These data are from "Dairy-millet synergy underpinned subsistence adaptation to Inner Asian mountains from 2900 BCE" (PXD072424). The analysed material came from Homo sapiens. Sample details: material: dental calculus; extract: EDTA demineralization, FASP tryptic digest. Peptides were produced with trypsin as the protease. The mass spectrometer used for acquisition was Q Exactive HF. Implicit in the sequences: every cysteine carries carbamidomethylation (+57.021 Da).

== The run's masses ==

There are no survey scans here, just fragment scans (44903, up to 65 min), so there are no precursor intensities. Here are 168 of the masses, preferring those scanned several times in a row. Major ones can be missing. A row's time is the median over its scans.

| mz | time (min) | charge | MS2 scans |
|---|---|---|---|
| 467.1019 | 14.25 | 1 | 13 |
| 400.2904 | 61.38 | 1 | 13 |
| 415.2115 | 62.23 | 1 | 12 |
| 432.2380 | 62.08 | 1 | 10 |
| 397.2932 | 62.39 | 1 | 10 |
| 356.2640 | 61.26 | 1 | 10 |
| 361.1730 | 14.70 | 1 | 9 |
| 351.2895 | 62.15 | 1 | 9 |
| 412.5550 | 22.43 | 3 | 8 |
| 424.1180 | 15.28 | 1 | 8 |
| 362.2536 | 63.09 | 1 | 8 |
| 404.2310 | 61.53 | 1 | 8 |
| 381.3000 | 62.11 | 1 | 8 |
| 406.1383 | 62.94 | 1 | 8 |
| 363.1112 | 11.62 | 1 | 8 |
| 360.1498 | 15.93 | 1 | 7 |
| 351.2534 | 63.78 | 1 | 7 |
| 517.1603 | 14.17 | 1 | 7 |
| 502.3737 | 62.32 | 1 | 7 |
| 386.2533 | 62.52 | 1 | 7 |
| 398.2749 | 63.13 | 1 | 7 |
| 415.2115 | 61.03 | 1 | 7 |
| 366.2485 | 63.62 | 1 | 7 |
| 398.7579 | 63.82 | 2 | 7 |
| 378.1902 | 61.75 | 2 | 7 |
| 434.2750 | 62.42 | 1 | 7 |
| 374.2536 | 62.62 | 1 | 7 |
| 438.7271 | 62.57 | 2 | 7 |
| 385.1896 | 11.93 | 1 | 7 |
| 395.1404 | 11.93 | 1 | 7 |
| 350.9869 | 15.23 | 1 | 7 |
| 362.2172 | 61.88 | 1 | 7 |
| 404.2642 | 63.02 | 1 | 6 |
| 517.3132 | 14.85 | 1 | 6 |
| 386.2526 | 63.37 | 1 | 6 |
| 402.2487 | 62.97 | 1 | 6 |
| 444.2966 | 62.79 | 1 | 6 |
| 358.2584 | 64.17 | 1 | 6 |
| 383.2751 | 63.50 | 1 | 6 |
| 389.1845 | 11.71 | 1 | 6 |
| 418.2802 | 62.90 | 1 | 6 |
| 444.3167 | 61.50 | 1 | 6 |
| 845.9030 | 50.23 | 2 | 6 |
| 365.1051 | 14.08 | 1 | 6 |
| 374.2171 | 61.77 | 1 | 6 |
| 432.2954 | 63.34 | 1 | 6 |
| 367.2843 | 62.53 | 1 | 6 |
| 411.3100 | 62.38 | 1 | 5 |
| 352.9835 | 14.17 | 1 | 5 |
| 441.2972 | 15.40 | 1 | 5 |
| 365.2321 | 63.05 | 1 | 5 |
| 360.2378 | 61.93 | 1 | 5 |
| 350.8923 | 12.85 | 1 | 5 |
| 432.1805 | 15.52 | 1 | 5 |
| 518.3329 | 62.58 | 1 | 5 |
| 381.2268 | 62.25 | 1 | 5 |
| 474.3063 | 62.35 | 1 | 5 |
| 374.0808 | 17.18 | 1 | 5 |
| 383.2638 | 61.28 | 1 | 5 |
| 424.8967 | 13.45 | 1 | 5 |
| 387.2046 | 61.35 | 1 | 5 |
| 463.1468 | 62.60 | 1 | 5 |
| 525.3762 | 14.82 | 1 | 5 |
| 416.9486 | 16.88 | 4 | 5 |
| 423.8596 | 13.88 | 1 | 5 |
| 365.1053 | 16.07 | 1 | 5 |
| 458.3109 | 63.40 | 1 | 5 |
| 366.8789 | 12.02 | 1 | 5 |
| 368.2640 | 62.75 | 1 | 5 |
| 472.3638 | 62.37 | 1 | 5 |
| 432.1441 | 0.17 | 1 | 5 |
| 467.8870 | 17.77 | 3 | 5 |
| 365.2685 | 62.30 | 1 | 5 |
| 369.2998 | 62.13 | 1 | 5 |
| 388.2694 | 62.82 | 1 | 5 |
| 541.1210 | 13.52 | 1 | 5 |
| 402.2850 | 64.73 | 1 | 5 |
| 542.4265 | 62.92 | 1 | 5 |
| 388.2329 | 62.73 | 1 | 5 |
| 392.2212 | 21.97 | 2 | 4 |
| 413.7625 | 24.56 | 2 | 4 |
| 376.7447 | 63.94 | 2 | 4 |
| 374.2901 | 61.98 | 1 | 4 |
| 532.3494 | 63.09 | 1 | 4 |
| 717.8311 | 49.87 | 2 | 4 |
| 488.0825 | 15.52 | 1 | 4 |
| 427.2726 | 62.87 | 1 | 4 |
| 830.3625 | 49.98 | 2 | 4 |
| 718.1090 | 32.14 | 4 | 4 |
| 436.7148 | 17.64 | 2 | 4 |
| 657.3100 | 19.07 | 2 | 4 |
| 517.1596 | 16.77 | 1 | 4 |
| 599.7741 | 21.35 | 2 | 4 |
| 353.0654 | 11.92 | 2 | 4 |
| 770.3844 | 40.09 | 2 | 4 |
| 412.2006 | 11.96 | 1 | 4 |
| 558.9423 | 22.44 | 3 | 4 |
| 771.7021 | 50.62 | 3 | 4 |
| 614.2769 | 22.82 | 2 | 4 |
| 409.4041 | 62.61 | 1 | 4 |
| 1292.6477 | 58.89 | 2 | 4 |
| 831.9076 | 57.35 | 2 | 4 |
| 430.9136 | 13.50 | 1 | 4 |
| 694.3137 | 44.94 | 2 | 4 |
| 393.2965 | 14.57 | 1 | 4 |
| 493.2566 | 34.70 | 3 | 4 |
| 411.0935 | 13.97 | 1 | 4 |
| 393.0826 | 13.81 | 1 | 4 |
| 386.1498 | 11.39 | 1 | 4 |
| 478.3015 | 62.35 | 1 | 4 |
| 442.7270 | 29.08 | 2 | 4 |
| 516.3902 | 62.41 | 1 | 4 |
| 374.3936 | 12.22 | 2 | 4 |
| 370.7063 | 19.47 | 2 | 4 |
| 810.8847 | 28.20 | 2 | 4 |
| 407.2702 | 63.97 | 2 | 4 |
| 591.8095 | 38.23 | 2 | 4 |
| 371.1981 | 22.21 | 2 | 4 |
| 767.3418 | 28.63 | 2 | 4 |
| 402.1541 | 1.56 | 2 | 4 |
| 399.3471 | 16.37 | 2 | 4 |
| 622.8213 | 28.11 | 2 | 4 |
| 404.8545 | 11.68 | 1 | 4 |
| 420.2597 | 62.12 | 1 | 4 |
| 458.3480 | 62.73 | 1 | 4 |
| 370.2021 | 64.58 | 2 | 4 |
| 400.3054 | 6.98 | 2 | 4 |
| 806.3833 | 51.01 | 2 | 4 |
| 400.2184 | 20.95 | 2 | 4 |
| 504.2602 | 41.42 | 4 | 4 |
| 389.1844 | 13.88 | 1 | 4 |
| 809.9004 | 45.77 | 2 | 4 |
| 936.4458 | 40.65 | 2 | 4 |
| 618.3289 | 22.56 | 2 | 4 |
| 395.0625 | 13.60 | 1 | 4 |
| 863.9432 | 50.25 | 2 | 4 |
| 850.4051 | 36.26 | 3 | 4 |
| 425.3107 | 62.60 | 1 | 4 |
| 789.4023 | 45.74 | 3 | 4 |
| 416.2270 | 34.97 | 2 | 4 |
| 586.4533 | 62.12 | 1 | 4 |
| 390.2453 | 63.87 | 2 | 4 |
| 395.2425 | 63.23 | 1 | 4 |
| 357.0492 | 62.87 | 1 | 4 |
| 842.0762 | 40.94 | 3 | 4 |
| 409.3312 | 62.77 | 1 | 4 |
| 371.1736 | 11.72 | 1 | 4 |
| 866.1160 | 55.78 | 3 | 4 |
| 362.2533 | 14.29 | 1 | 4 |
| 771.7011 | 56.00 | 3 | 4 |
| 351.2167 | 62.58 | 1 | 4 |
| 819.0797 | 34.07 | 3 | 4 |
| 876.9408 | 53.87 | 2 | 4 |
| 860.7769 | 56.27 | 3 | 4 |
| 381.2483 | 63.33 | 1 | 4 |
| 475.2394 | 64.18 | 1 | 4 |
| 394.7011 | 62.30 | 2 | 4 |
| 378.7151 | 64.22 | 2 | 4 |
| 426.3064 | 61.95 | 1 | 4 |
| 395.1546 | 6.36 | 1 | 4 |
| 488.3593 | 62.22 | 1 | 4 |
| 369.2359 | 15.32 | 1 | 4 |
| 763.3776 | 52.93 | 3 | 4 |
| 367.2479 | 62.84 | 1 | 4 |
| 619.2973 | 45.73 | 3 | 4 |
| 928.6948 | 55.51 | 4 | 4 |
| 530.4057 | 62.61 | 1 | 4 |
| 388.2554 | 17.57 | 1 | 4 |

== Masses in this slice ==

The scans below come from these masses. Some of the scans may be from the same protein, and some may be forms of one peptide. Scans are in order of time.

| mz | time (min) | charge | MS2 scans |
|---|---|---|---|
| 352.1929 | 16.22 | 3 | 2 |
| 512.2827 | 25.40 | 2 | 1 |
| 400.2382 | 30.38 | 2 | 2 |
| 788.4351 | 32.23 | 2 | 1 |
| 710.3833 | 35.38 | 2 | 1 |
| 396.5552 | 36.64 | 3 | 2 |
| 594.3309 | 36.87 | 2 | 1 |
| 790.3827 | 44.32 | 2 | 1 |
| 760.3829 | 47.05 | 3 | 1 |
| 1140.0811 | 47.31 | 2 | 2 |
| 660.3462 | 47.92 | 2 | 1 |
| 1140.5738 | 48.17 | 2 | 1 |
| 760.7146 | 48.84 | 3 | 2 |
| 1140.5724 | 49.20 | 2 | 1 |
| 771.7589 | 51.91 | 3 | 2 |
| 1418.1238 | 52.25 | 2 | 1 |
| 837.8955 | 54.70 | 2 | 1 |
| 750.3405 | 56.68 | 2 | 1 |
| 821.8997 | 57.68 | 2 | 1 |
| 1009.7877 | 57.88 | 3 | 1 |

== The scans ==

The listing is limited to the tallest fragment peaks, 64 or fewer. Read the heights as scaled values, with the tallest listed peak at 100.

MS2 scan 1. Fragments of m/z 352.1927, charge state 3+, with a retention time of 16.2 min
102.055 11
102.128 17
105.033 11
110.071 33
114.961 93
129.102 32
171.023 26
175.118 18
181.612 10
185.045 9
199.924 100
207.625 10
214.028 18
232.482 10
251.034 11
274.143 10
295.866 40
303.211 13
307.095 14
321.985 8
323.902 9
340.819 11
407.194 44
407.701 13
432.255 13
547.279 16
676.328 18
ID: KIHEN(deam)EKR (confident)
Source protein: SPARC (SPARC, P09486)
Assigned peaks:
102.055 11 immonium E
102.128 17 ?
105.033 11 ?
110.071 33 immonium H
114.961 93 ?
129.102 32 ?
171.023 26 ?
175.118 18 y1
181.612 10 b3-NH3++
185.045 9 ?
199.924 100 ?
207.625 10 y3-H2O++
214.028 18 ?
232.482 10 ?
251.034 11 ?
274.143 10 y4++
295.866 40 ?
303.211 13 y2
307.095 14 ?
321.985 8 ?
323.902 9 ?
340.819 11 ?
407.194 44 y6++
407.701 13 ?
432.255 13 y3
547.279 16 y4
676.328 18 y5

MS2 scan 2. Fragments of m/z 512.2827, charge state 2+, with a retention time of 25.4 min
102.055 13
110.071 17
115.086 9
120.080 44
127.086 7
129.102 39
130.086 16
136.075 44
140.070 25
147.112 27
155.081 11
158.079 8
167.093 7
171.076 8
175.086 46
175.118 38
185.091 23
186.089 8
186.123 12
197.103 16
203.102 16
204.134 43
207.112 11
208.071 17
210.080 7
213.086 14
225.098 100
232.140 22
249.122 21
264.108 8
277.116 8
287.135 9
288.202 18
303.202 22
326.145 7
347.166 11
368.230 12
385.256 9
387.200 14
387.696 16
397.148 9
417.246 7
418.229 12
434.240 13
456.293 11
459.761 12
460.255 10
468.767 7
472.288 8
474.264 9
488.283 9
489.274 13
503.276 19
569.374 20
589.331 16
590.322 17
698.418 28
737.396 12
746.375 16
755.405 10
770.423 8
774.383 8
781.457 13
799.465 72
ID: SHTELAPLR (confident)
Source protein: SPARC (SPARC, P09486)
Assigned peaks:
102.055 13 immonium E
110.071 17 immonium H
115.086 9 ?
120.080 44 ?
127.086 7 ?
129.102 39 ?
130.086 16 ?
136.075 44 ?
140.070 25 ?
147.112 27 ?
155.081 11 ?
158.079 8 ?
167.093 7 ?
171.076 8 ?
175.086 46 ?
175.118 38 y1
185.091 23 ?
186.089 8 ?
186.123 12 ?
197.103 16 a2
203.102 16 ?
204.134 43 ?
207.112 11 ?
208.071 17 ?
210.080 7 ?
213.086 14 ?
225.098 100 b2
232.140 22 ?
249.122 21 ?
264.108 8 ?
277.116 8 ?
287.135 9 ?
288.202 18 y2
303.202 22 ?
326.145 7 b3
347.166 11 ?
368.230 12 y3-NH3
385.256 9 y3
387.200 14 ?
387.696 16 ?
397.148 9 ?
417.246 7 ?
418.229 12 ?
434.240 13 ?
456.293 11 y4
459.761 12 y8-H2O++
460.255 10 y8-NH3++
468.767 7 y8++
472.288 8 ?
474.264 9 ?
488.283 9 ?
489.274 13 ?
503.276 19 p-H2O++
569.374 20 y5
589.331 16 ?
590.322 17 ?
698.418 28 y6
737.396 12 ?
746.375 16 ?
755.405 10 ?
770.423 8 ?
774.383 8 ?
781.457 13 y7-H2O
799.465 72 y7

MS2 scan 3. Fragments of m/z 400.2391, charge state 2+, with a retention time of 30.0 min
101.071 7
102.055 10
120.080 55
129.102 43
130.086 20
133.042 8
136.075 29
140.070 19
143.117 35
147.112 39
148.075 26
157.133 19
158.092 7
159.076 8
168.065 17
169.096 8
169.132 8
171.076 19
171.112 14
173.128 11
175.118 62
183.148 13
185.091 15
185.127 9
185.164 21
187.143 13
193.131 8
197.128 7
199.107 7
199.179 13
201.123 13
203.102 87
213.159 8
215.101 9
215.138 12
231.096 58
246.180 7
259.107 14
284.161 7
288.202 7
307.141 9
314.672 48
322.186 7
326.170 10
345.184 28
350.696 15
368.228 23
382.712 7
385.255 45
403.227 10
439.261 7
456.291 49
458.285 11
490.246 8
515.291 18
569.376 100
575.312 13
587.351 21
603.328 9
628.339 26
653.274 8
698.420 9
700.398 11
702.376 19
Relative to scan 2, the neutral mass is about 224.09 Da lighter. Shared peaks include that scan's y1, y2, y3, y4, y5 and y6.
ID: TELAPLR (confident)
Source protein: SPARC (SPARC, P09486) (or a close relative)
Assigned peaks:
101.071 7 ?
102.055 10 immonium E
120.080 55 ?
129.102 43 ?
130.086 20 ?
133.042 8 ?
136.075 29 ?
140.070 19 ?
143.117 35 ?
147.112 39 ?
148.075 26 ?
157.133 19 ?
158.092 7 y1-NH3
159.076 8 ?
168.065 17 ?
169.096 8 ?
169.132 8 ?
171.076 19 ?
171.112 14 ?
173.128 11 ?
175.118 62 y1
183.148 13 ?
185.091 15 ?
185.127 9 ?
185.164 21 ?
187.143 13 ?
193.131 8 ?
197.128 7 ?
199.107 7 ?
199.179 13 ?
201.123 13 ?
203.102 87 a2
213.159 8 ?
215.101 9 ?
215.138 12 ?
231.096 58 b2
246.180 7 ?
259.107 14 ?
284.161 7 ?
288.202 7 y2
307.141 9 ?
314.672 48 ?
322.186 7 ?
326.170 10 b3-H2O
345.184 28 ?
350.696 15 ?
368.228 23 y3-NH3
382.712 7 ?
385.255 45 y3
403.227 10 ?
439.261 7 y4-NH3
456.291 49 y4
458.285 11 ?
490.246 8 ?
515.291 18 ?
569.376 100 y5
575.312 13 ?
587.351 21 ?
603.328 9 ?
628.339 26 ?
653.274 8 ?
698.420 9 y6
700.398 11 ?
702.376 19 ?

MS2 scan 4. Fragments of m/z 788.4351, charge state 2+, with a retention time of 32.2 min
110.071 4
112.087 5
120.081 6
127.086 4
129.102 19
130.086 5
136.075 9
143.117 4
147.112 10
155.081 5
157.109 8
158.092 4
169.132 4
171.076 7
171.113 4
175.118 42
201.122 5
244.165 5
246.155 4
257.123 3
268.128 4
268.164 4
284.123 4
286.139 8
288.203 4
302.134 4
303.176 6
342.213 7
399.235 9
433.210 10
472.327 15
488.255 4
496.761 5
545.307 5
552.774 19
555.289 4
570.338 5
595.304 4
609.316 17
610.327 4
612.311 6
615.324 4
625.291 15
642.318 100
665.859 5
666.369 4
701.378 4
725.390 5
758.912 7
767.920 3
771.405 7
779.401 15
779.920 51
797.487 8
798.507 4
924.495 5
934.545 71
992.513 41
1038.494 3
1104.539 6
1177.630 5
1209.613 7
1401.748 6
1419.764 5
ID: RLEAGDHPVELLAR (confident)
Source protein: SPARC (SPARC, P09486)
Assigned peaks:
110.071 4 immonium H
112.087 5 immonium R-NH3
120.081 6 ?
127.086 4 ?
129.102 19 ?
130.086 5 ?
136.075 9 ?
143.117 4 ?
147.112 10 ?
155.081 5 ?
157.109 8 y1-H2O
158.092 4 y1-NH3
169.132 4 ?
171.076 7 ?
171.113 4 ?
175.118 42 y1
201.122 5 ?
244.165 5 ?
246.155 4 y2
257.123 3 ?
268.128 4 ?
268.164 4 ?
284.123 4 ?
286.139 8 ?
288.203 4 ?
302.134 4 ?
303.176 6 ?
342.213 7 y3-NH3
399.235 9 b3
433.210 10 ?
472.327 15 y4
488.255 4 b9++
496.761 5 ?
545.307 5 ?
552.774 19 b10++
555.289 4 ?
570.338 5 ?
595.304 4 ?
609.316 17 b11++
610.327 4 ?
612.311 6 ?
615.324 4 ?
625.291 15 b6-NH3
642.318 100 b6
665.859 5 b12++
666.369 4 ?
701.378 4 b13++
725.390 5 ?
758.912 7 ?
767.920 3 ?
771.405 7 ?
779.401 15 ?
779.920 51 p-NH3++
797.487 8 y7
798.507 4 ?
924.495 5 ?
934.545 71 y8
992.513 41 ?
1038.494 3 ?
1104.539 6 b10
1177.630 5 y11
1209.613 7 ?
1401.748 6 b13
1419.764 5 y13

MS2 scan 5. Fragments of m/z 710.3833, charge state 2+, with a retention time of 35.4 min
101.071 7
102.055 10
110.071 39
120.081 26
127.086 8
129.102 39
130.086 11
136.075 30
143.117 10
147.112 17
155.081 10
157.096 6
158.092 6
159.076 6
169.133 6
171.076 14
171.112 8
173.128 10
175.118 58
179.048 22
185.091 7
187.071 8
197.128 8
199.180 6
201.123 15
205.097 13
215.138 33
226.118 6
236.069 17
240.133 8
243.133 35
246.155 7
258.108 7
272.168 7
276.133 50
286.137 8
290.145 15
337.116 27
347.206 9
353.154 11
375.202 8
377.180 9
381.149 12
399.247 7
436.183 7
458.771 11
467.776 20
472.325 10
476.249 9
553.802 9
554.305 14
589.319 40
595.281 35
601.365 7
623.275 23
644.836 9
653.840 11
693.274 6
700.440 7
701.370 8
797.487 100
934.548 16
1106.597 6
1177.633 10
Against scan 4, this peptide measures about 156.10 Da lighter. Shared peaks include scan 4's y1, y2, y4, y7, y8 and y11. Moved by the same mass: that scan's b3 to 243.133 (b2 here).
ID: LEAGDHPVELLAR (confident)
Source protein: SPARC (SPARC, P09486)
Assigned peaks:
101.071 7 ?
102.055 10 immonium E
110.071 39 immonium H
120.081 26 ?
127.086 8 ?
129.102 39 ?
130.086 11 ?
136.075 30 ?
143.117 10 ?
147.112 17 ?
155.081 10 ?
157.096 6 ?
158.092 6 y1-NH3
159.076 6 ?
169.133 6 int PV-CO
171.076 14 ?
171.112 8 ?
173.128 10 ?
175.118 58 y1
179.048 22 ?
185.091 7 ?
187.071 8 ?
197.128 8 int PV
199.180 6 ?
201.123 15 ?
205.097 13 ?
215.138 33 a2
226.118 6 ?
236.069 17 ?
240.133 8 ?
243.133 35 b2
246.155 7 y2
258.108 7 int EAG
272.168 7 ?
276.133 50 ?
286.137 8 ?
290.145 15 ?
337.116 27 ?
347.206 9 ?
353.154 11 ?
375.202 8 ?
377.180 9 ?
381.149 12 int AGDH
399.247 7 y7++
436.183 7 ?
458.771 11 y8-H2O++
467.776 20 y8++
472.325 10 y4
476.249 9 ?
553.802 9 y10++
554.305 14 ?
589.319 40 y11++
595.281 35 a6
601.365 7 y5
623.275 23 b6
644.836 9 y12-H2O++
653.840 11 y12++
693.274 6 ?
700.440 7 y6
701.370 8 p-H2O++
797.487 100 y7
934.548 16 y8
1106.597 6 y10
1177.633 10 y11

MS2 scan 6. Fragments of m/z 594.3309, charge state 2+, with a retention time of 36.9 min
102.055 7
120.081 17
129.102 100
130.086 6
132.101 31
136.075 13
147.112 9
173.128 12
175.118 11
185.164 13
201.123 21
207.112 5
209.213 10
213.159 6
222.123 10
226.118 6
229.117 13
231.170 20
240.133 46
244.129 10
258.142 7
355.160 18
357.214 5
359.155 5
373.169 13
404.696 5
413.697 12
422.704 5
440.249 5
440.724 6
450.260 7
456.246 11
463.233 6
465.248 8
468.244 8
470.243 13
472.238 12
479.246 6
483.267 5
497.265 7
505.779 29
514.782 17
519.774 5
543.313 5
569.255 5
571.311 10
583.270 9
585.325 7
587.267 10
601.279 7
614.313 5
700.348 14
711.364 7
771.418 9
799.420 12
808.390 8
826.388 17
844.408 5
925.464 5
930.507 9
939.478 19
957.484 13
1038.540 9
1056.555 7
ID: Q(deam)KDIDKDLVI (confident)
Source protein: SPARC (SPARC, P09486)
Assigned peaks:
102.055 7 a1
120.081 17 ?
129.102 100 ?
130.086 6 ?
132.101 31 y1
136.075 13 ?
147.112 9 ?
173.128 12 ?
175.118 11 ?
185.164 13 ?
201.123 21 ?
207.112 5 ?
209.213 10 ?
213.159 6 y2-H2O
222.123 10 ?
226.118 6 ?
229.117 13 ?
231.170 20 y2
240.133 46 b2-H2O
244.129 10 ?
258.142 7 b2
355.160 18 b3-H2O
357.214 5 int KDI
359.155 5 int DKD
373.169 13 b3
404.696 5 ?
413.697 12 b7-H2O++
422.704 5 b7++
440.249 5 ?
440.724 6 ?
450.260 7 ?
456.246 11 ?
463.233 6 ?
465.248 8 ?
468.244 8 b4-H2O
470.243 13 b8-H2O++
472.238 12 int KDID
479.246 6 b8++
483.267 5 ?
497.265 7 ?
505.779 29 ?
514.782 17 ?
519.774 5 b9-H2O++
543.313 5 ?
569.255 5 ?
571.311 10 ?
583.270 9 b5-H2O
585.325 7 p-H2O++
587.267 10 ?
601.279 7 b5
614.313 5 ?
700.348 14 ?
711.364 7 b6-H2O
771.418 9 ?
799.420 12 ?
808.390 8 ?
826.388 17 b7-H2O
844.408 5 b7
925.464 5 ?
930.507 9 y8
939.478 19 b8-H2O
957.484 13 b8
1038.540 9 b9-H2O
1056.555 7 b9

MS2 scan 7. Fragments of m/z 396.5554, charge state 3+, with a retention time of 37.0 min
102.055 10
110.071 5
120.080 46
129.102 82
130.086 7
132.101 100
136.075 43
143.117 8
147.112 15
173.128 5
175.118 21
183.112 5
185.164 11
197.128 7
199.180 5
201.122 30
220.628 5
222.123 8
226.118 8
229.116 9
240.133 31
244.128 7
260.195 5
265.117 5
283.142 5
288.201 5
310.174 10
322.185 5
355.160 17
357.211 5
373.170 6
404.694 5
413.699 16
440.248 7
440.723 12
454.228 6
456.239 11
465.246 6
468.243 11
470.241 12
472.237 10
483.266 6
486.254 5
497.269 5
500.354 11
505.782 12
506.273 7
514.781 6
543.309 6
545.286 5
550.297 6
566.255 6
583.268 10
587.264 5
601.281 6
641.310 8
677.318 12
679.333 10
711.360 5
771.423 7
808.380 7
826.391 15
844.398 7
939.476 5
The same neutral mass as scan 6, in a different charge state and at about the same time. The peaks in common include that scan's b3, b5, b7 and y1.
ID: Q(deam)KDIDKDLVI (confident)
Source protein: SPARC (SPARC, P09486)
Assigned peaks:
102.055 10 a1
110.071 5 ?
120.080 46 ?
129.102 82 ?
130.086 7 ?
132.101 100 y1
136.075 43 ?
143.117 8 ?
147.112 15 ?
173.128 5 ?
175.118 21 ?
183.112 5 ?
185.164 11 ?
197.128 7 ?
199.180 5 ?
201.122 30 ?
220.628 5 ?
222.123 8 ?
226.118 8 ?
229.116 9 ?
240.133 31 b2-H2O
244.128 7 ?
260.195 5 ?
265.117 5 ?
283.142 5 ?
288.201 5 ?
310.174 10 ?
322.185 5 ?
355.160 17 b3-H2O
357.211 5 int KDI
373.170 6 b3
404.694 5 ?
413.699 16 b7-H2O++
440.248 7 ?
440.723 12 ?
454.228 6 ?
456.239 11 ?
465.246 6 ?
468.243 11 b4-H2O
470.241 12 b8-H2O++
472.237 10 int KDID
483.266 6 ?
486.254 5 b4
497.269 5 ?
500.354 11 ?
505.782 12 ?
506.273 7 ?
514.781 6 ?
543.309 6 ?
545.286 5 ?
550.297 6 ?
566.255 6 ?
583.268 10 b5-H2O
587.264 5 ?
601.281 6 b5
641.310 8 ?
677.318 12 ?
679.333 10 ?
711.360 5 b6-H2O
771.423 7 ?
808.380 7 ?
826.391 15 b7-H2O
844.398 7 b7
939.476 5 b8-H2O

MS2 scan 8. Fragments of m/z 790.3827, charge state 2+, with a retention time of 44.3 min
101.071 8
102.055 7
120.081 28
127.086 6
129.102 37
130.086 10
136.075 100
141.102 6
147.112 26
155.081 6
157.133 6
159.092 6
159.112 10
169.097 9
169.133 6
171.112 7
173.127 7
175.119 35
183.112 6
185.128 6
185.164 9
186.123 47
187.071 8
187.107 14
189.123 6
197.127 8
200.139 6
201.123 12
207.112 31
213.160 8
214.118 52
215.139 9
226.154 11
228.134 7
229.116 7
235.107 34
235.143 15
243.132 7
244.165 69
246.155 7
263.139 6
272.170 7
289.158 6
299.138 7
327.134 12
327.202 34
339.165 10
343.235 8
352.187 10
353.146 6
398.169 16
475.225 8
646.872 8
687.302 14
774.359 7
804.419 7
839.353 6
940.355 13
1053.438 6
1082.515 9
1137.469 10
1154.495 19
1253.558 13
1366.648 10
ID: NVLVTLYERDEDN (leaning)
Source protein: SPARC (SPARC, P09486), if the peptide is right
Assigned peaks:
101.071 8 ?
102.055 7 immonium E
120.081 28 ?
127.086 6 ?
129.102 37 ?
130.086 10 ?
136.075 100 immonium Y
141.102 6 ?
147.112 26 ?
155.081 6 ?
157.133 6 ?
159.092 6 ?
159.112 10 ?
169.097 9 ?
169.133 6 ?
171.112 7 ?
173.127 7 ?
175.119 35 ?
183.112 6 ?
185.128 6 ?
185.164 9 ?
186.123 47 a2
187.071 8 ?
187.107 14 ?
189.123 6 ?
197.127 8 ?
200.139 6 ?
201.123 12 ?
207.112 31 ?
213.160 8 ?
214.118 52 b2
215.139 9 ?
226.154 11 ?
228.134 7 ?
229.116 7 ?
235.107 34 ?
235.143 15 ?
243.132 7 ?
244.165 69 ?
246.155 7 ?
263.139 6 ?
272.170 7 ?
289.158 6 ?
299.138 7 ?
327.134 12 ?
327.202 34 b3
339.165 10 ?
343.235 8 ?
352.187 10 ?
353.146 6 ?
398.169 16 ?
475.225 8 ?
646.872 8 ?
687.302 14 ?
774.359 7 ?
804.419 7 ?
839.353 6 ?
940.355 13 y7
1053.438 6 y8
1082.515 9 ?
1137.469 10 y9-NH3
1154.495 19 y9
1253.558 13 y10
1366.648 10 y11

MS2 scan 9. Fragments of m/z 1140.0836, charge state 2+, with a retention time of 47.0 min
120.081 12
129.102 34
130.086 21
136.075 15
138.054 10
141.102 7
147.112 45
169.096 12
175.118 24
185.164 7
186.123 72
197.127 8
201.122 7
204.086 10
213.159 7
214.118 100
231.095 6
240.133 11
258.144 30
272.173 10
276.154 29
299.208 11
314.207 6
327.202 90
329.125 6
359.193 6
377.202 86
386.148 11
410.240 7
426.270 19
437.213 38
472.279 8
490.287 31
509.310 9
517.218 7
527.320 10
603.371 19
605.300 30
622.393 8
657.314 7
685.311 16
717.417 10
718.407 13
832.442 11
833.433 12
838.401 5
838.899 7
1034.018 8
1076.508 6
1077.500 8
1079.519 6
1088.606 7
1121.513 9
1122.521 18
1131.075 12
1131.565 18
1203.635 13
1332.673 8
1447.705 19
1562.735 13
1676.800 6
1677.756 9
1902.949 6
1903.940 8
ID: NVLVTLYERDEDN(deam)NLLTEK (fairly confident)
Source protein: SPARC (SPARC, P09486)
Assigned peaks:
120.081 12 ?
129.102 34 y1-H2O
130.086 21 y1-NH3
136.075 15 immonium Y
138.054 10 ?
141.102 7 ?
147.112 45 y1
169.096 12 ?
175.118 24 ?
185.164 7 int VL-CO
186.123 72 a2
197.127 8 ?
201.122 7 int VT
204.086 10 ?
213.159 7 int VL
214.118 100 b2
231.095 6 int TE
240.133 11 ?
258.144 30 y2-H2O
272.173 10 ?
276.154 29 y2
299.208 11 a3
314.207 6 int LVT
327.202 90 b3
329.125 6 ?
359.193 6 y3-H2O
377.202 86 y3
386.148 11 ?
410.240 7 ?
426.270 19 b4
437.213 38 ?
472.279 8 y4-H2O
490.287 31 y4
509.310 9 b5-H2O
517.218 7 ?
527.320 10 b5
603.371 19 y5
605.300 30 ?
622.393 8 b6-H2O
657.314 7 ?
685.311 16 ?
717.417 10 y6
718.407 13 ?
832.442 11 y7
833.433 12 ?
838.401 5 ?
838.899 7 b14++
1034.018 8 ?
1076.508 6 y9
1077.500 8 ?
1079.519 6 ?
1088.606 7 b9
1121.513 9 ?
1122.521 18 ?
1131.075 12 p-H2O++
1131.565 18 p-NH3++
1203.635 13 b10
1332.673 8 b11
1447.705 19 b12
1562.735 13 b13
1676.800 6 b14
1677.756 9 ?
1902.949 6 b16
1903.940 8 b16 13C

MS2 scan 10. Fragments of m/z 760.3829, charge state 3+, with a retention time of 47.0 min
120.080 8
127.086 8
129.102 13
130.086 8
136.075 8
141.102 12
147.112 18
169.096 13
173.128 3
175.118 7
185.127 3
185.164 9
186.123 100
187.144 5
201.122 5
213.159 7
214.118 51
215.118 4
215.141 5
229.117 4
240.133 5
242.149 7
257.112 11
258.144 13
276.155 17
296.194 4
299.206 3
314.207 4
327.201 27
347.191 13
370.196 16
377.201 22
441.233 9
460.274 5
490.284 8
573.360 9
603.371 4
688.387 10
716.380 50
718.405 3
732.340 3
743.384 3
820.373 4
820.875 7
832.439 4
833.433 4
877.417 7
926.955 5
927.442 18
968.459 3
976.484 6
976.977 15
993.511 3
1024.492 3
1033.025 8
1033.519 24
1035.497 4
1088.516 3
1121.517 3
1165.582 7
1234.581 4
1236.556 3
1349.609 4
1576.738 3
Same neutral mass as scan 9, at another charge and at about the same time. A modification may sit on another residue here, which would move the fragments between the two sites. Shared peaks include scan 9's b2, b3, y1, y2, y3, y4, y5 and y7.
ID: NVLVTLYERDEDNN(deam)LLTEK (fairly confident); NVLVTLYERDEDN(deam)NLLTEK (doubtful)
Source protein: SPARC (SPARC, P09486)
Assigned peaks under the best match:
120.080 8 ?
127.086 8 ?
129.102 13 y1-H2O
130.086 8 y1-NH3
136.075 8 immonium Y
141.102 12 ?
147.112 18 y1
169.096 13 ?
173.128 3 int VT-CO
175.118 7 ?
185.127 3 ?
185.164 9 int VL-CO
186.123 100 a2
187.144 5 ?
201.122 5 int VT
213.159 7 int VL
214.118 51 b2
215.118 4 b2 13C
215.141 5 ?
229.117 4 int N(deam)L
240.133 5 ?
242.149 7 ?
257.112 11 ?
258.144 13 y2-H2O
276.155 17 y2
296.194 4 int LVT-H2O
299.206 3 a3
314.207 4 int LVT
327.201 27 b3
347.191 13 ?
370.196 16 ?
377.201 22 y3
441.233 9 ?
460.274 5 ?
490.284 8 y4
573.360 9 ?
603.371 4 y5
688.387 10 ?
716.380 50 ?
718.405 3 ?
732.340 3 ?
743.384 3 ?
820.373 4 y13++
820.875 7 y13++ 13C
832.439 4 y7
833.433 4 ?
877.417 7 ?
926.955 5 ?
927.442 18 y15++
968.459 3 y16-NH3++
976.484 6 ?
976.977 15 y16++
993.511 3 ?
1024.492 3 ?
1033.025 8 ?
1033.519 24 y17++
1035.497 4 ?
1088.516 3 ?
1121.517 3 ?
1165.582 7 ?
1234.581 4 ?
1236.556 3 ?
1349.609 4 ?
1576.738 3 ?

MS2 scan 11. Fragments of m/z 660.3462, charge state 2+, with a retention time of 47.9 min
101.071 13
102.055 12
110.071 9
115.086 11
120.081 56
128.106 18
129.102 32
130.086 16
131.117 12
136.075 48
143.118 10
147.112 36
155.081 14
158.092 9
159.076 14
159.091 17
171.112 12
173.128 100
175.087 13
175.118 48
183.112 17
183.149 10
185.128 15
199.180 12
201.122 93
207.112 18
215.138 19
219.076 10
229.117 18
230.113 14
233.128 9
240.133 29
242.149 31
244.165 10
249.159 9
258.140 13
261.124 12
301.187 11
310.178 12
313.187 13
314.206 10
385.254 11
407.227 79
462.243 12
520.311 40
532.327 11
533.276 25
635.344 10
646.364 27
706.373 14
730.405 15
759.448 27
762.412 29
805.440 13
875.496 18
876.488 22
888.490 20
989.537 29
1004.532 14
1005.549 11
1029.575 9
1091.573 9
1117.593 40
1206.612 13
ID: LDSELTEFPLR (confident)
Source protein: SPARC (SPARC, P09486)
Assigned peaks:
101.071 13 ?
102.055 12 immonium E
110.071 9 ?
115.086 11 ?
120.081 56 immonium F
128.106 18 ?
129.102 32 ?
130.086 16 ?
131.117 12 ?
136.075 48 ?
143.118 10 ?
147.112 36 ?
155.081 14 ?
158.092 9 y1-NH3
159.076 14 ?
159.091 17 ?
171.112 12 ?
173.128 100 ?
175.087 13 ?
175.118 48 y1
183.112 17 ?
183.149 10 ?
185.128 15 ?
199.180 12 ?
201.122 93 a2
207.112 18 ?
215.138 19 ?
219.076 10 ?
229.117 18 b2
230.113 14 ?
233.128 9 ?
240.133 29 ?
242.149 31 ?
244.165 10 ?
249.159 9 ?
258.140 13 ?
261.124 12 ?
301.187 11 ?
310.178 12 ?
313.187 13 ?
314.206 10 ?
385.254 11 y3
407.227 79 ?
462.243 12 ?
520.311 40 ?
532.327 11 y4
533.276 25 ?
635.344 10 ?
646.364 27 ?
706.373 14 ?
730.405 15 ?
759.448 27 ?
762.412 29 y6
805.440 13 ?
875.496 18 y7
876.488 22 ?
888.490 20 ?
989.537 29 ?
1004.532 14 y8
1005.549 11 ?
1029.575 9 ?
1091.573 9 y9
1117.593 40 ?
1206.612 13 y10

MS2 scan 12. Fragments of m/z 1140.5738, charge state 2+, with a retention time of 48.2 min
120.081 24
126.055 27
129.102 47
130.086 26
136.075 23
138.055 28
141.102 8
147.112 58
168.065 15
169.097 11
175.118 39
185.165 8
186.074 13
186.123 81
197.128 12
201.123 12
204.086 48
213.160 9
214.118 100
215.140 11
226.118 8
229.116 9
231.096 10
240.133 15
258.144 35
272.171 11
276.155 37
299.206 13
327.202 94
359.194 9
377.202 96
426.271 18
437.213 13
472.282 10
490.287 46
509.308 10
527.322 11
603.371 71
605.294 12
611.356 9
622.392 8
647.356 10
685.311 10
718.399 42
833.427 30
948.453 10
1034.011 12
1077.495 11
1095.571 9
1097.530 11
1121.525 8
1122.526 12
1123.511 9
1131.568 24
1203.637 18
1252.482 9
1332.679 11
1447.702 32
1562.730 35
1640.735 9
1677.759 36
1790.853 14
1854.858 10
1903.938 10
Relative to scan 9, this peptide measures about 0.98 Da heavier. The peaks in common include scan 9's b11, b12, b13, y1, y2, y3, y4 and y5. Moved by the same mass: that scan's b14 to 1677.759, b16 to 1903.938, y6 to 718.399, y7 to 833.427, y9 to 1077.495.
ID: NVLVTLYERDEDN(deam)N(deam)LLTEK (fairly confident)
Source protein: SPARC (SPARC, P09486)
Assigned peaks:
120.081 24 ?
126.055 27 ?
129.102 47 y1-H2O
130.086 26 y1-NH3
136.075 23 immonium Y
138.055 28 ?
141.102 8 ?
147.112 58 y1
168.065 15 ?
169.097 11 ?
175.118 39 ?
185.165 8 int VL-CO
186.074 13 ?
186.123 81 a2
197.128 12 int TL-H2O
201.123 12 int VT
204.086 48 ?
213.160 9 int VL
214.118 100 b2
215.140 11 int TL
226.118 8 ?
229.116 9 int N(deam)L
231.096 10 int TE
240.133 15 ?
258.144 35 y2-H2O
272.171 11 ?
276.155 37 y2
299.206 13 a3
327.202 94 b3
359.194 9 y3-H2O
377.202 96 y3
426.271 18 b4
437.213 13 ?
472.282 10 y4-H2O
490.287 46 y4
509.308 10 b5-H2O
527.322 11 b5
603.371 71 y5
605.294 12 ?
611.356 9 ?
622.392 8 b6-H2O
647.356 10 ?
685.311 10 ?
718.399 42 y6
833.427 30 y7
948.453 10 y8
1034.011 12 y17++
1077.495 11 y9
1095.571 9 ?
1097.530 11 ?
1121.525 8 ?
1122.526 12 ?
1123.511 9 ?
1131.568 24 p-H2O++
1203.637 18 b10
1252.482 9 ?
1332.679 11 b11
1447.702 32 b12
1562.730 35 b13
1640.735 9 y13
1677.759 36 b14
1790.853 14 b15
1854.858 10 y15
1903.938 10 b16

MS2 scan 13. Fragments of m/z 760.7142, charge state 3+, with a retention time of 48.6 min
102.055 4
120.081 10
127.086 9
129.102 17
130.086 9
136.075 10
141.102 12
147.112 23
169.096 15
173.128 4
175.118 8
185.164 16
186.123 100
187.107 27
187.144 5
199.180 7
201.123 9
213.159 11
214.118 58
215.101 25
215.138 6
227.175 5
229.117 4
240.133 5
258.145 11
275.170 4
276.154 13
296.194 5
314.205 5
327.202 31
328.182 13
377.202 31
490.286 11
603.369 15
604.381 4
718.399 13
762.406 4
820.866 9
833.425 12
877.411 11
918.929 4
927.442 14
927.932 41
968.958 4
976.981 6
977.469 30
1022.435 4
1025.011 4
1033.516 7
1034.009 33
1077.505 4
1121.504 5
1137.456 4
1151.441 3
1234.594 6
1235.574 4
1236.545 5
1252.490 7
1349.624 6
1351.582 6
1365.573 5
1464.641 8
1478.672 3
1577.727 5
Same neutral mass as scan 12, in a different charge state and at about the same time. Shared peaks include scan 12's y2, y3, y4, y5, y6, y7, y9 and y17++.
ID: NVLVTLYERDEDN(deam)N(deam)LLTEK (confident)
Source protein: SPARC (SPARC, P09486)
Assigned peaks:
102.055 4 immonium E
120.081 10 ?
127.086 9 ?
129.102 17 y1-H2O
130.086 9 y1-NH3
136.075 10 immonium Y
141.102 12 ?
147.112 23 y1
169.096 15 ?
173.128 4 int VT-CO
175.118 8 ?
185.164 16 int VL-CO
186.123 100 a2
187.107 27 ?
187.144 5 int TL-CO
199.180 7 int LL-CO
201.123 9 int VT
213.159 11 int VL
214.118 58 b2
215.101 25 ?
215.138 6 int TL
227.175 5 int LL
229.117 4 int N(deam)L
240.133 5 ?
258.145 11 y2-H2O
275.170 4 ?
276.154 13 y2
296.194 5 int LVT-H2O
314.205 5 int LVT
327.202 31 b3
328.182 13 ?
377.202 31 y3
490.286 11 y4
603.369 15 y5
604.381 4 ?
718.399 13 y6
762.406 4 ?
820.866 9 y13++
833.425 12 y7
877.411 11 y14++
918.929 4 y15-H2O++
927.442 14 ?
927.932 41 y15++
968.958 4 y16-NH3++
976.981 6 ?
977.469 30 y16++
1022.435 4 ?
1025.011 4 y17-H2O++
1033.516 7 ?
1034.009 33 y17++
1077.505 4 y9
1121.504 5 ?
1137.456 4 ?
1151.441 3 ?
1234.594 6 ?
1235.574 4 ?
1236.545 5 ?
1252.490 7 ?
1349.624 6 ?
1351.582 6 ?
1365.573 5 ?
1464.641 8 ?
1478.672 3 ?
1577.727 5 ?

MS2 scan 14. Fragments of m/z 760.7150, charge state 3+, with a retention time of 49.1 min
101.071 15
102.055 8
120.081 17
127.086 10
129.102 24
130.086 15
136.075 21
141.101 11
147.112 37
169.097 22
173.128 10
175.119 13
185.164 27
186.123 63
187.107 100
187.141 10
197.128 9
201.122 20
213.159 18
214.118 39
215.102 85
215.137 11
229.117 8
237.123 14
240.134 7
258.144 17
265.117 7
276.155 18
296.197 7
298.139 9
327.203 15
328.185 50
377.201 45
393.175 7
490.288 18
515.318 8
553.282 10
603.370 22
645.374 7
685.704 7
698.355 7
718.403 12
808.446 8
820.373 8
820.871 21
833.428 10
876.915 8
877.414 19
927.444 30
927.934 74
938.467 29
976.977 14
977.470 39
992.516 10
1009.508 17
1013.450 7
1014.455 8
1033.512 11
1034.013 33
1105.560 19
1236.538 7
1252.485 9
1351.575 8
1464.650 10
The same precursor as scan 13. The peaks in common include that scan's y5, y6, y7, y13++, y14++, y15++, y16++ and y17++.
ID: NVLVTLYERDEDN(deam)N(deam)LLTEK (confident)
Source protein: SPARC (SPARC, P09486)
Assigned peaks:
101.071 15 ?
102.055 8 immonium E
120.081 17 ?
127.086 10 ?
129.102 24 y1-H2O
130.086 15 y1-NH3
136.075 21 immonium Y
141.101 11 ?
147.112 37 y1
169.097 22 ?
173.128 10 int VT-CO
175.119 13 ?
185.164 27 int VL-CO
186.123 63 a2
187.107 100 ?
187.141 10 ?
197.128 9 ?
201.122 20 int VT
213.159 18 int VL
214.118 39 b2
215.102 85 ?
215.137 11 ?
229.117 8 int N(deam)L
237.123 14 ?
240.134 7 ?
258.144 17 y2-H2O
265.117 7 ?
276.155 18 y2
296.197 7 ?
298.139 9 ?
327.203 15 b3
328.185 50 ?
377.201 45 y3
393.175 7 ?
490.288 18 y4
515.318 8 ?
553.282 10 ?
603.370 22 y5
645.374 7 ?
685.704 7 ?
698.355 7 ?
718.403 12 y6
808.446 8 ?
820.373 8 ?
820.871 21 y13++
833.428 10 y7
876.915 8 ?
877.414 19 y14++
927.444 30 ?
927.934 74 y15++
938.467 29 ?
976.977 14 ?
977.470 39 y16++
992.516 10 ?
1009.508 17 ?
1013.450 7 ?
1014.455 8 ?
1033.512 11 ?
1034.013 33 y17++
1105.560 19 ?
1236.538 7 ?
1252.485 9 ?
1351.575 8 ?
1464.650 10 ?

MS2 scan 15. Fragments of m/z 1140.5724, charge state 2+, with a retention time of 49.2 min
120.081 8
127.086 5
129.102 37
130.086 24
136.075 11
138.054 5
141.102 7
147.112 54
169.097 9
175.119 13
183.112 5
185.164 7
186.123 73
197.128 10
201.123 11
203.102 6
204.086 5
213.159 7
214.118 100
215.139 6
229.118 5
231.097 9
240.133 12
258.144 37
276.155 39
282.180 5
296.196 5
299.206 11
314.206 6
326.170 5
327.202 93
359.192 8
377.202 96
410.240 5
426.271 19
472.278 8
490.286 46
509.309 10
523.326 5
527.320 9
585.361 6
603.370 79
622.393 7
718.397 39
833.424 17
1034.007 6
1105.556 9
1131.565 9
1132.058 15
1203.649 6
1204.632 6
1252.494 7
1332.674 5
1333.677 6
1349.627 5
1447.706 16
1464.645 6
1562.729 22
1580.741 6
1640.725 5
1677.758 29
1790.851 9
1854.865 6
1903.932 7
The same precursor as scan 12. The peaks in common include that scan's y3, y4, y5, y6, y7, y13, y15 and y17++.
ID: NVLVTLYERDEDN(deam)N(deam)LLTEK (confident)
Source protein: SPARC (SPARC, P09486)
Assigned peaks:
120.081 8 ?
127.086 5 ?
129.102 37 y1-H2O
130.086 24 y1-NH3
136.075 11 immonium Y
138.054 5 ?
141.102 7 ?
147.112 54 y1
169.097 9 ?
175.119 13 ?
183.112 5 int VT-H2O
185.164 7 int VL-CO
186.123 73 a2
197.128 10 int TL-H2O
201.123 11 int VT
203.102 6 int TE-CO
204.086 5 ?
213.159 7 int VL
214.118 100 b2
215.139 6 int TL
229.118 5 int N(deam)L
231.097 9 int TE
240.133 12 ?
258.144 37 y2-H2O
276.155 39 y2
282.180 5 ?
296.196 5 int LVT-H2O
299.206 11 a3
314.206 6 int LVT
326.170 5 ?
327.202 93 b3
359.192 8 y3-H2O
377.202 96 y3
410.240 5 ?
426.271 19 b4
472.278 8 y4-H2O
490.286 46 y4
509.309 10 b5-H2O
523.326 5 ?
527.320 9 b5
585.361 6 y5-H2O
603.370 79 y5
622.393 7 b6-H2O
718.397 39 y6
833.424 17 y7
1034.007 6 y17++
1105.556 9 ?
1131.565 9 p-H2O++
1132.058 15 p-NH3++
1203.649 6 ?
1204.632 6 ?
1252.494 7 ?
1332.674 5 b11
1333.677 6 b11 13C
1349.627 5 ?
1447.706 16 b12
1464.645 6 ?
1562.729 22 b13
1580.741 6 ?
1640.725 5 y13
1677.758 29 b14
1790.851 9 b15
1854.865 6 y15
1903.932 7 b16

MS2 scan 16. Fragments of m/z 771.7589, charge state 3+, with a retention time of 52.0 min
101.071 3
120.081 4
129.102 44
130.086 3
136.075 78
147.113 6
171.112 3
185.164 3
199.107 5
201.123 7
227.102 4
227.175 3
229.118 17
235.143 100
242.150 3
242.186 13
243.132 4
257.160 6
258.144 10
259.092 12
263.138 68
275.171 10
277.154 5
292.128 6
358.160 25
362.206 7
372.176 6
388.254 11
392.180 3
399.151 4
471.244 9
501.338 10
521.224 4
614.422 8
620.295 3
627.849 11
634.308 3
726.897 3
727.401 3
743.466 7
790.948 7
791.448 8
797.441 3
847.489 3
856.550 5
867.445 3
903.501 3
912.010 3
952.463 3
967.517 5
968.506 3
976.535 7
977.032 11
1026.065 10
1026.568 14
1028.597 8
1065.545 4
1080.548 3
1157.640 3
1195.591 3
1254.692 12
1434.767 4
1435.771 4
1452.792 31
ID: VYVEELKPTPEGDLEILLQK (confident)
Source protein: Beta-lactoglobulin (LGB, P02754, Bos taurus), a common contaminant
Assigned peaks:
101.071 3 immonium Q
120.081 4 ?
129.102 44 y1-H2O
130.086 3 y1-NH3
136.075 78 immonium Y
147.113 6 y1
171.112 3 int PT-CO
185.164 3 ?
199.107 5 int PT
201.123 7 int VE-CO
227.102 4 int PE
227.175 3 int IL
229.118 17 int VE
235.143 100 a2
242.150 3 int LQ
242.186 13 int LK
243.132 4 int EL
257.160 6 y2-H2O
258.144 10 y2-NH3
259.092 12 int EE
263.138 68 b2
275.171 10 y2
277.154 5 ?
292.128 6 ?
358.160 25 int VEE
362.206 7 b3
372.176 6 int EEL
388.254 11 y3
392.180 3 int YVE
399.151 4 int PEGD
471.244 9 int VEEL
501.338 10 y4
521.224 4 int YVEE
614.422 8 y5
620.295 3 b5
627.849 11 y11++
634.308 3 ?
726.897 3 y13++
727.401 3 y13++ 13C
743.466 7 y6
790.948 7 y14++
791.448 8 y14++ 13C
797.441 3 ?
847.489 3 y15++
856.550 5 y7
867.445 3 ?
903.501 3 y16-NH3++
912.010 3 y16++
952.463 3 ?
967.517 5 y17-H2O++
968.506 3 ?
976.535 7 y17++
977.032 11 y17++ 13C
1026.065 10 y18++
1026.568 14 y18++ 13C
1028.597 8 y9
1065.545 4 ?
1080.548 3 ?
1157.640 3 y10
1195.591 3 ?
1254.692 12 y11
1434.767 4 ?
1435.771 4 y13-NH3
1452.792 31 y13

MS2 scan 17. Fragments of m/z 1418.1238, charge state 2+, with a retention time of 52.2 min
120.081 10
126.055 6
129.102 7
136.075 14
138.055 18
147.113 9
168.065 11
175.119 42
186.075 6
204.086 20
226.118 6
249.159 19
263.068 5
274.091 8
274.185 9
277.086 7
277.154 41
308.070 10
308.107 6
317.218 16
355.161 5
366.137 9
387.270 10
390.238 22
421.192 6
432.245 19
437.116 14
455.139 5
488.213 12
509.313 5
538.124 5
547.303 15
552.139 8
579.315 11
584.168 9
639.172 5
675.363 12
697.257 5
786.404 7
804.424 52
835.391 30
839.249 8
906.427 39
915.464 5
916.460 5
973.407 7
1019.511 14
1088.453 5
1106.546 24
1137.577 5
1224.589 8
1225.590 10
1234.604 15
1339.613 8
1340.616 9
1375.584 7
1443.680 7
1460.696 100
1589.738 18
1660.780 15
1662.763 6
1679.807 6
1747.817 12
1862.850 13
ID: YLLFCM(ox)EN(deam)SAEPEQSLACQCLVR (confident)
Source protein: Beta-lactoglobulin (LGB, P02754, Bos taurus), a common contaminant
Assigned peaks:
120.081 10 immonium F
126.055 6 ?
129.102 7 ?
136.075 14 immonium Y
138.055 18 ?
147.113 9 ?
168.065 11 ?
175.119 42 y1
186.075 6 ?
204.086 20 ?
226.118 6 ?
249.159 19 a2
263.068 5 ?
274.091 8 ?
274.185 9 y2
277.086 7 int M(ox)E
277.154 41 b2
308.070 10 int CM(ox)
308.107 6 int FC
317.218 16 ?
355.161 5 int PEQ
366.137 9 ?
387.270 10 y3
390.238 22 b3
421.192 6 int LFC
432.245 19 ?
437.116 14 int CM(ox)E
455.139 5 int FCM(ox)
488.213 12 ?
509.313 5 ?
538.124 5 ?
547.303 15 y4
552.139 8 int CM(ox)EN(deam)
579.315 11 ?
584.168 9 ?
639.172 5 ?
675.363 12 y5
697.257 5 ?
786.404 7 ?
804.424 52 ?
835.391 30 y6
839.249 8 ?
906.427 39 y7
915.464 5 ?
916.460 5 ?
973.407 7 b7
1019.511 14 y8
1088.453 5 b8
1106.546 24 y9
1137.577 5 ?
1224.589 8 ?
1225.590 10 ?
1234.604 15 y10
1339.613 8 ?
1340.616 9 ?
1375.584 7 ?
1443.680 7 y12-NH3
1460.696 100 y12
1589.738 18 y13
1660.780 15 y14
1662.763 6 ?
1679.807 6 ?
1747.817 12 y15
1862.850 13 y16

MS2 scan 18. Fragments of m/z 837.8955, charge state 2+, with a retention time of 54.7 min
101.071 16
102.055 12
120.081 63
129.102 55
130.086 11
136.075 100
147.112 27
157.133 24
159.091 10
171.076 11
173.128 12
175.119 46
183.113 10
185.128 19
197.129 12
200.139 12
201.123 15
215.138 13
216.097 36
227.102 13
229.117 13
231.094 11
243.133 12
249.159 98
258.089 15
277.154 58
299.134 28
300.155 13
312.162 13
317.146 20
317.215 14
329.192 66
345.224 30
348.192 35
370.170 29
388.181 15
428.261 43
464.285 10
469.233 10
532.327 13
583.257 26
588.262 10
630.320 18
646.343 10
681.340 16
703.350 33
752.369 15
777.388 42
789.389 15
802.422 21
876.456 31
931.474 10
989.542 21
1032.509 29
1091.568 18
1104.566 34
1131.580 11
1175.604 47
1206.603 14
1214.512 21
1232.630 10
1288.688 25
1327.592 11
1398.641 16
ID: YIALDEW(diox)AGCFGIK (fairly confident)
Source protein: SPARC (SPARC, P09486)
Assigned peaks:
101.071 16 ?
102.055 12 immonium E
120.081 63 immonium F
129.102 55 y1-H2O
130.086 11 y1-NH3
136.075 100 immonium Y
147.112 27 y1
157.133 24 ?
159.091 10 immonium W
171.076 11 ?
173.128 12 ?
175.119 46 ?
183.113 10 ?
185.128 19 ?
197.129 12 ?
200.139 12 ?
201.123 15 ?
215.138 13 ?
216.097 36 ?
227.102 13 ?
229.117 13 ?
231.094 11 ?
243.133 12 ?
249.159 98 a2
258.089 15 ?
277.154 58 b2
299.134 28 ?
300.155 13 int ALD
312.162 13 ?
317.146 20 ?
317.215 14 y3
329.192 66 ?
345.224 30 ?
348.192 35 b3
370.170 29 ?
388.181 15 ?
428.261 43 ?
464.285 10 y4
469.233 10 ?
532.327 13 ?
583.257 26 ?
588.262 10 ?
630.320 18 ?
646.343 10 ?
681.340 16 y6
703.350 33 ?
752.369 15 y7
777.388 42 ?
789.389 15 ?
802.422 21 ?
876.456 31 ?
931.474 10 ?
989.542 21 ?
1032.509 29 ?
1091.568 18 ?
1104.566 34 ?
1131.580 11 ?
1175.604 47 ?
1206.603 14 ?
1214.512 21 y10
1232.630 10 ?
1288.688 25 ?
1327.592 11 y11
1398.641 16 y12

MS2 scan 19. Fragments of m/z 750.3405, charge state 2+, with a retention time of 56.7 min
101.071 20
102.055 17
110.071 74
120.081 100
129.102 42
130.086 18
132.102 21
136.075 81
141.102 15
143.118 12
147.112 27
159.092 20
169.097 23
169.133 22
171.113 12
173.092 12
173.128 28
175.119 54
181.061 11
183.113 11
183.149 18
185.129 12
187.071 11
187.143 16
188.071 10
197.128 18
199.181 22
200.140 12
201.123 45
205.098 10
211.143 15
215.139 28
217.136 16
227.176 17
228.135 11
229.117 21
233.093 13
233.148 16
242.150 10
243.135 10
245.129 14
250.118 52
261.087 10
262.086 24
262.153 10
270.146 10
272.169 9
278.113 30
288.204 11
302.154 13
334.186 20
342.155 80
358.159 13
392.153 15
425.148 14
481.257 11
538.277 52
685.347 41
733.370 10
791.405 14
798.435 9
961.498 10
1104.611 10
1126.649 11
ID: NYNM(ox)YIFPVHW (confident)
Source protein: SPARC (SPARC, P09486)
Assigned peaks:
101.071 20 ?
102.055 17 ?
110.071 74 immonium H
120.081 100 immonium F
129.102 42 ?
130.086 18 ?
132.102 21 ?
136.075 81 immonium Y
141.102 15 ?
143.118 12 ?
147.112 27 ?
159.092 20 immonium W
169.097 23 ?
169.133 22 int PV-CO
171.113 12 ?
173.092 12 ?
173.128 28 ?
175.119 54 ?
181.061 11 ?
183.113 11 ?
183.149 18 ?
185.129 12 ?
187.071 11 ?
187.143 16 ?
188.071 10 ?
197.128 18 int PV
199.181 22 ?
200.140 12 ?
201.123 45 ?
205.098 10 y1
211.143 15 ?
215.139 28 ?
217.136 16 int FP-CO
227.176 17 ?
228.135 11 ?
229.117 21 ?
233.093 13 ?
233.148 16 ?
242.150 10 ?
243.135 10 ?
245.129 14 int FP
250.118 52 a2
261.087 10 b2-NH3
262.086 24 int NM(ox)
262.153 10 ?
270.146 10 ?
272.169 9 ?
278.113 30 b2
288.204 11 ?
302.154 13 ?
334.186 20 int PVH
342.155 80 y2
358.159 13 ?
392.153 15 b3
425.148 14 int YNM(ox)
481.257 11 y7++
538.277 52 y4
685.347 41 y5
733.370 10 ?
791.405 14 ?
798.435 9 y6
961.498 10 y7
1104.611 10 ?
1126.649 11 ?

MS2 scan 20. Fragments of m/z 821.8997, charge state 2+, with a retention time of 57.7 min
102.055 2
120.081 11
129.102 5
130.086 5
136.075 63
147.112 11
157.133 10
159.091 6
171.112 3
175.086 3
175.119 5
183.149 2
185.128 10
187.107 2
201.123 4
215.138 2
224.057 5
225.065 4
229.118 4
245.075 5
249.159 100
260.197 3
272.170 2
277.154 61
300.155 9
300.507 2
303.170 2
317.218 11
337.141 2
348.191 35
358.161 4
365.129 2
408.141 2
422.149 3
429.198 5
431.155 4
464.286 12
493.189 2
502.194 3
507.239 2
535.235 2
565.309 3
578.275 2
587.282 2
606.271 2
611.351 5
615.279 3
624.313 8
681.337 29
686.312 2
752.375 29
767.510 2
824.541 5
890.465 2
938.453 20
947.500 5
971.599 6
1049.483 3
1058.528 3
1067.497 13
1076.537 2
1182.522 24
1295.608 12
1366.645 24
Against scan 18, this peptide measures about 31.99 Da lighter. Recurring here: scan 18's b2, b3, y1, y3, y4, y6 and y7. Shifted by that mass: scan 18's y10 to 1182.522, y11 to 1295.608, y12 to 1366.645.
ID: YIALDEWAGCFGIK (confident)
Source protein: SPARC (SPARC, P09486)
Assigned peaks:
102.055 2 immonium E
120.081 11 immonium F
129.102 5 y1-H2O
130.086 5 y1-NH3
136.075 63 immonium Y
147.112 11 y1
157.133 10 int IA-CO
159.091 6 immonium W
171.112 3 int GI
175.086 3 ?
175.119 5 ?
183.149 2 ?
185.128 10 int IA
187.107 2 ?
201.123 4 int LD-CO
215.138 2 ?
224.057 5 ?
225.065 4 ?
229.118 4 int LD
245.075 5 int DE
249.159 100 a2
260.197 3 y2
272.170 2 ?
277.154 61 b2
300.155 9 int ALD
300.507 2 ?
303.170 2 ?
317.218 11 y3
337.141 2 ?
348.191 35 b3
358.161 4 int LDE
365.129 2 int GCF
408.141 2 ?
422.149 3 int GCFG
429.198 5 int ALDE
431.155 4 int DEW
464.286 12 y4
493.189 2 ?
502.194 3 int DEWA
507.239 2 ?
535.235 2 ?
565.309 3 ?
578.275 2 ?
587.282 2 ?
606.271 2 ?
611.351 5 ?
615.279 3 ?
624.313 8 y5
681.337 29 y6
686.312 2 ?
752.375 29 y7
767.510 2 ?
824.541 5 ?
890.465 2 ?
938.453 20 y8
947.500 5 ?
971.599 6 ?
1049.483 3 y9-H2O
1058.528 3 ?
1067.497 13 y9
1076.537 2 ?
1182.522 24 y10
1295.608 12 y11
1366.645 24 y12

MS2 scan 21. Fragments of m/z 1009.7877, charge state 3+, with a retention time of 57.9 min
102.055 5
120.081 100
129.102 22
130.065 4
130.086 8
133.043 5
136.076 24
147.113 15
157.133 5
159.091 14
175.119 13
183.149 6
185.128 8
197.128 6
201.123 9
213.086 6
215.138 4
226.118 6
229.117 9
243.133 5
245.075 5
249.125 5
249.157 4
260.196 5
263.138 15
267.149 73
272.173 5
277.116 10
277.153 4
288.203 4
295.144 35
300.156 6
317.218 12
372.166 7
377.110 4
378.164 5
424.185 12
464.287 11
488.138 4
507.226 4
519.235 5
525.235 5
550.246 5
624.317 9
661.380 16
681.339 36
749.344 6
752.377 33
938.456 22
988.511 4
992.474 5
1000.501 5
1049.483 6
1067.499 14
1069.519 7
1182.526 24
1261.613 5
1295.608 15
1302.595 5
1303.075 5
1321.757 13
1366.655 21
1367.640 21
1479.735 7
Compared with scan 20, this peptide measures about 1384.56 Da heavier. The peaks in common include that scan's y5, y6, y7, y8, y9, y10, y11 and y12.
ID: FFETCDLDNDKYIALDEWAGCFGIK (confident)
Source protein: SPARC (SPARC, P09486)
Assigned peaks:
102.055 5 immonium E
120.081 100 immonium F
129.102 22 y1-H2O
130.065 4 ?
130.086 8 y1-NH3
133.043 5 immonium C(cam)
136.076 24 immonium Y
147.113 15 y1
157.133 5 int IA-CO
159.091 14 immonium W
175.119 13 ?
183.149 6 ?
185.128 8 int IA
197.128 6 ?
201.123 9 int DL-CO
213.086 6 ?
215.138 4 ?
226.118 6 ?
229.117 9 int DL
243.133 5 ?
245.075 5 int DE
249.125 5 int FE-CO
249.157 4 ?
260.196 5 y2
263.138 15 ?
267.149 73 a2
272.173 5 ?
277.116 10 int FE
277.153 4 int YI
288.203 4 ?
295.144 35 b2
300.156 6 int ALD
317.218 12 y3
372.166 7 ?
377.110 4 int TCD
378.164 5 int FET
424.185 12 b3
464.287 11 y4
488.138 4 ?
507.226 4 b4-H2O
519.235 5 ?
525.235 5 b4
550.246 5 ?
624.317 9 y5
661.380 16 ?
681.339 36 y6
749.344 6 ?
752.377 33 y7
938.456 22 y8
988.511 4 ?
992.474 5 ?
1000.501 5 ?
1049.483 6 y9-H2O
1067.499 14 y9
1069.519 7 ?
1182.526 24 y10
1261.613 5 ?
1295.608 15 y11
1302.595 5 y22++
1303.075 5 ?
1321.757 13 ?
1366.655 21 y12
1367.640 21 ?
1479.735 7 y13

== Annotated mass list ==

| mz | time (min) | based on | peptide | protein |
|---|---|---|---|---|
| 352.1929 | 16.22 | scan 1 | KIHEN(deam)EKR | SPARC |
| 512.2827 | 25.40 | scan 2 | SHTELAPLR | SPARC |
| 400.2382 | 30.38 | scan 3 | TELAPLR | SPARC (or a close relative) |
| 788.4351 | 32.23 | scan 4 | RLEAGDHPVELLAR | SPARC |
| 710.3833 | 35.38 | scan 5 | LEAGDHPVELLAR | SPARC |
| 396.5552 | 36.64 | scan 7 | Q(deam)KDIDKDLVI | SPARC |
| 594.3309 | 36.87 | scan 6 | Q(deam)KDIDKDLVI | SPARC |
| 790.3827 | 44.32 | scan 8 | NVLVTLYERDEDN (uncertain) | SPARC, if the peptide is right |
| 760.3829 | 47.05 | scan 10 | NVLVTLYERDEDNN(deam)LLTEK (site uncertain) | SPARC |
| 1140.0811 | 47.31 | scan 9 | NVLVTLYERDEDN(deam)NLLTEK | SPARC |
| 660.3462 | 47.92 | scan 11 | LDSELTEFPLR | SPARC |
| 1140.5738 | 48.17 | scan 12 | NVLVTLYERDEDN(deam)N(deam)LLTEK | SPARC |
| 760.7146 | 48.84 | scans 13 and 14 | NVLVTLYERDEDN(deam)N(deam)LLTEK | SPARC |
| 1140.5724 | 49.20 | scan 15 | NVLVTLYERDEDN(deam)N(deam)LLTEK | SPARC |
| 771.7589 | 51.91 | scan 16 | VYVEELKPTPEGDLEILLQK | LGB of Bos taurus, a contaminant |
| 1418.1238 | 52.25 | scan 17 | YLLFCM(ox)EN(deam)SAEPEQSLACQCLVR | LGB of Bos taurus, a contaminant |
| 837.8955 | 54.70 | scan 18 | YIALDEW(diox)AGCFGIK | SPARC |
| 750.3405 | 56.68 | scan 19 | NYNM(ox)YIFPVHW | SPARC |
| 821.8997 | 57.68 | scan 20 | YIALDEWAGCFGIK | SPARC |
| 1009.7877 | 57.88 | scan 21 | FFETCDLDNDKYIALDEWAGCFGIK | SPARC |

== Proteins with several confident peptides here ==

- Scans 1, 2, 3, 4, 5, 6, 7, 9, 10, 11, 12, 13, 14, 15, 18, 19, 20 and 21: 11 peptides of SPARC (SPARC, P09486). These scans cover residues 156-166, 173-191, 198-218, 223-233, 248-256 and 269-303 of its 303 residues. 1 of the peptides could also come from a close relative. Scan 8 may belong here too.
- Scans 16 and 17: 2 peptides of Beta-lactoglobulin (LGB, P02754, Bos taurus), a common contaminant. These scans cover residues 57-76 and 118-140 of its 178 residues.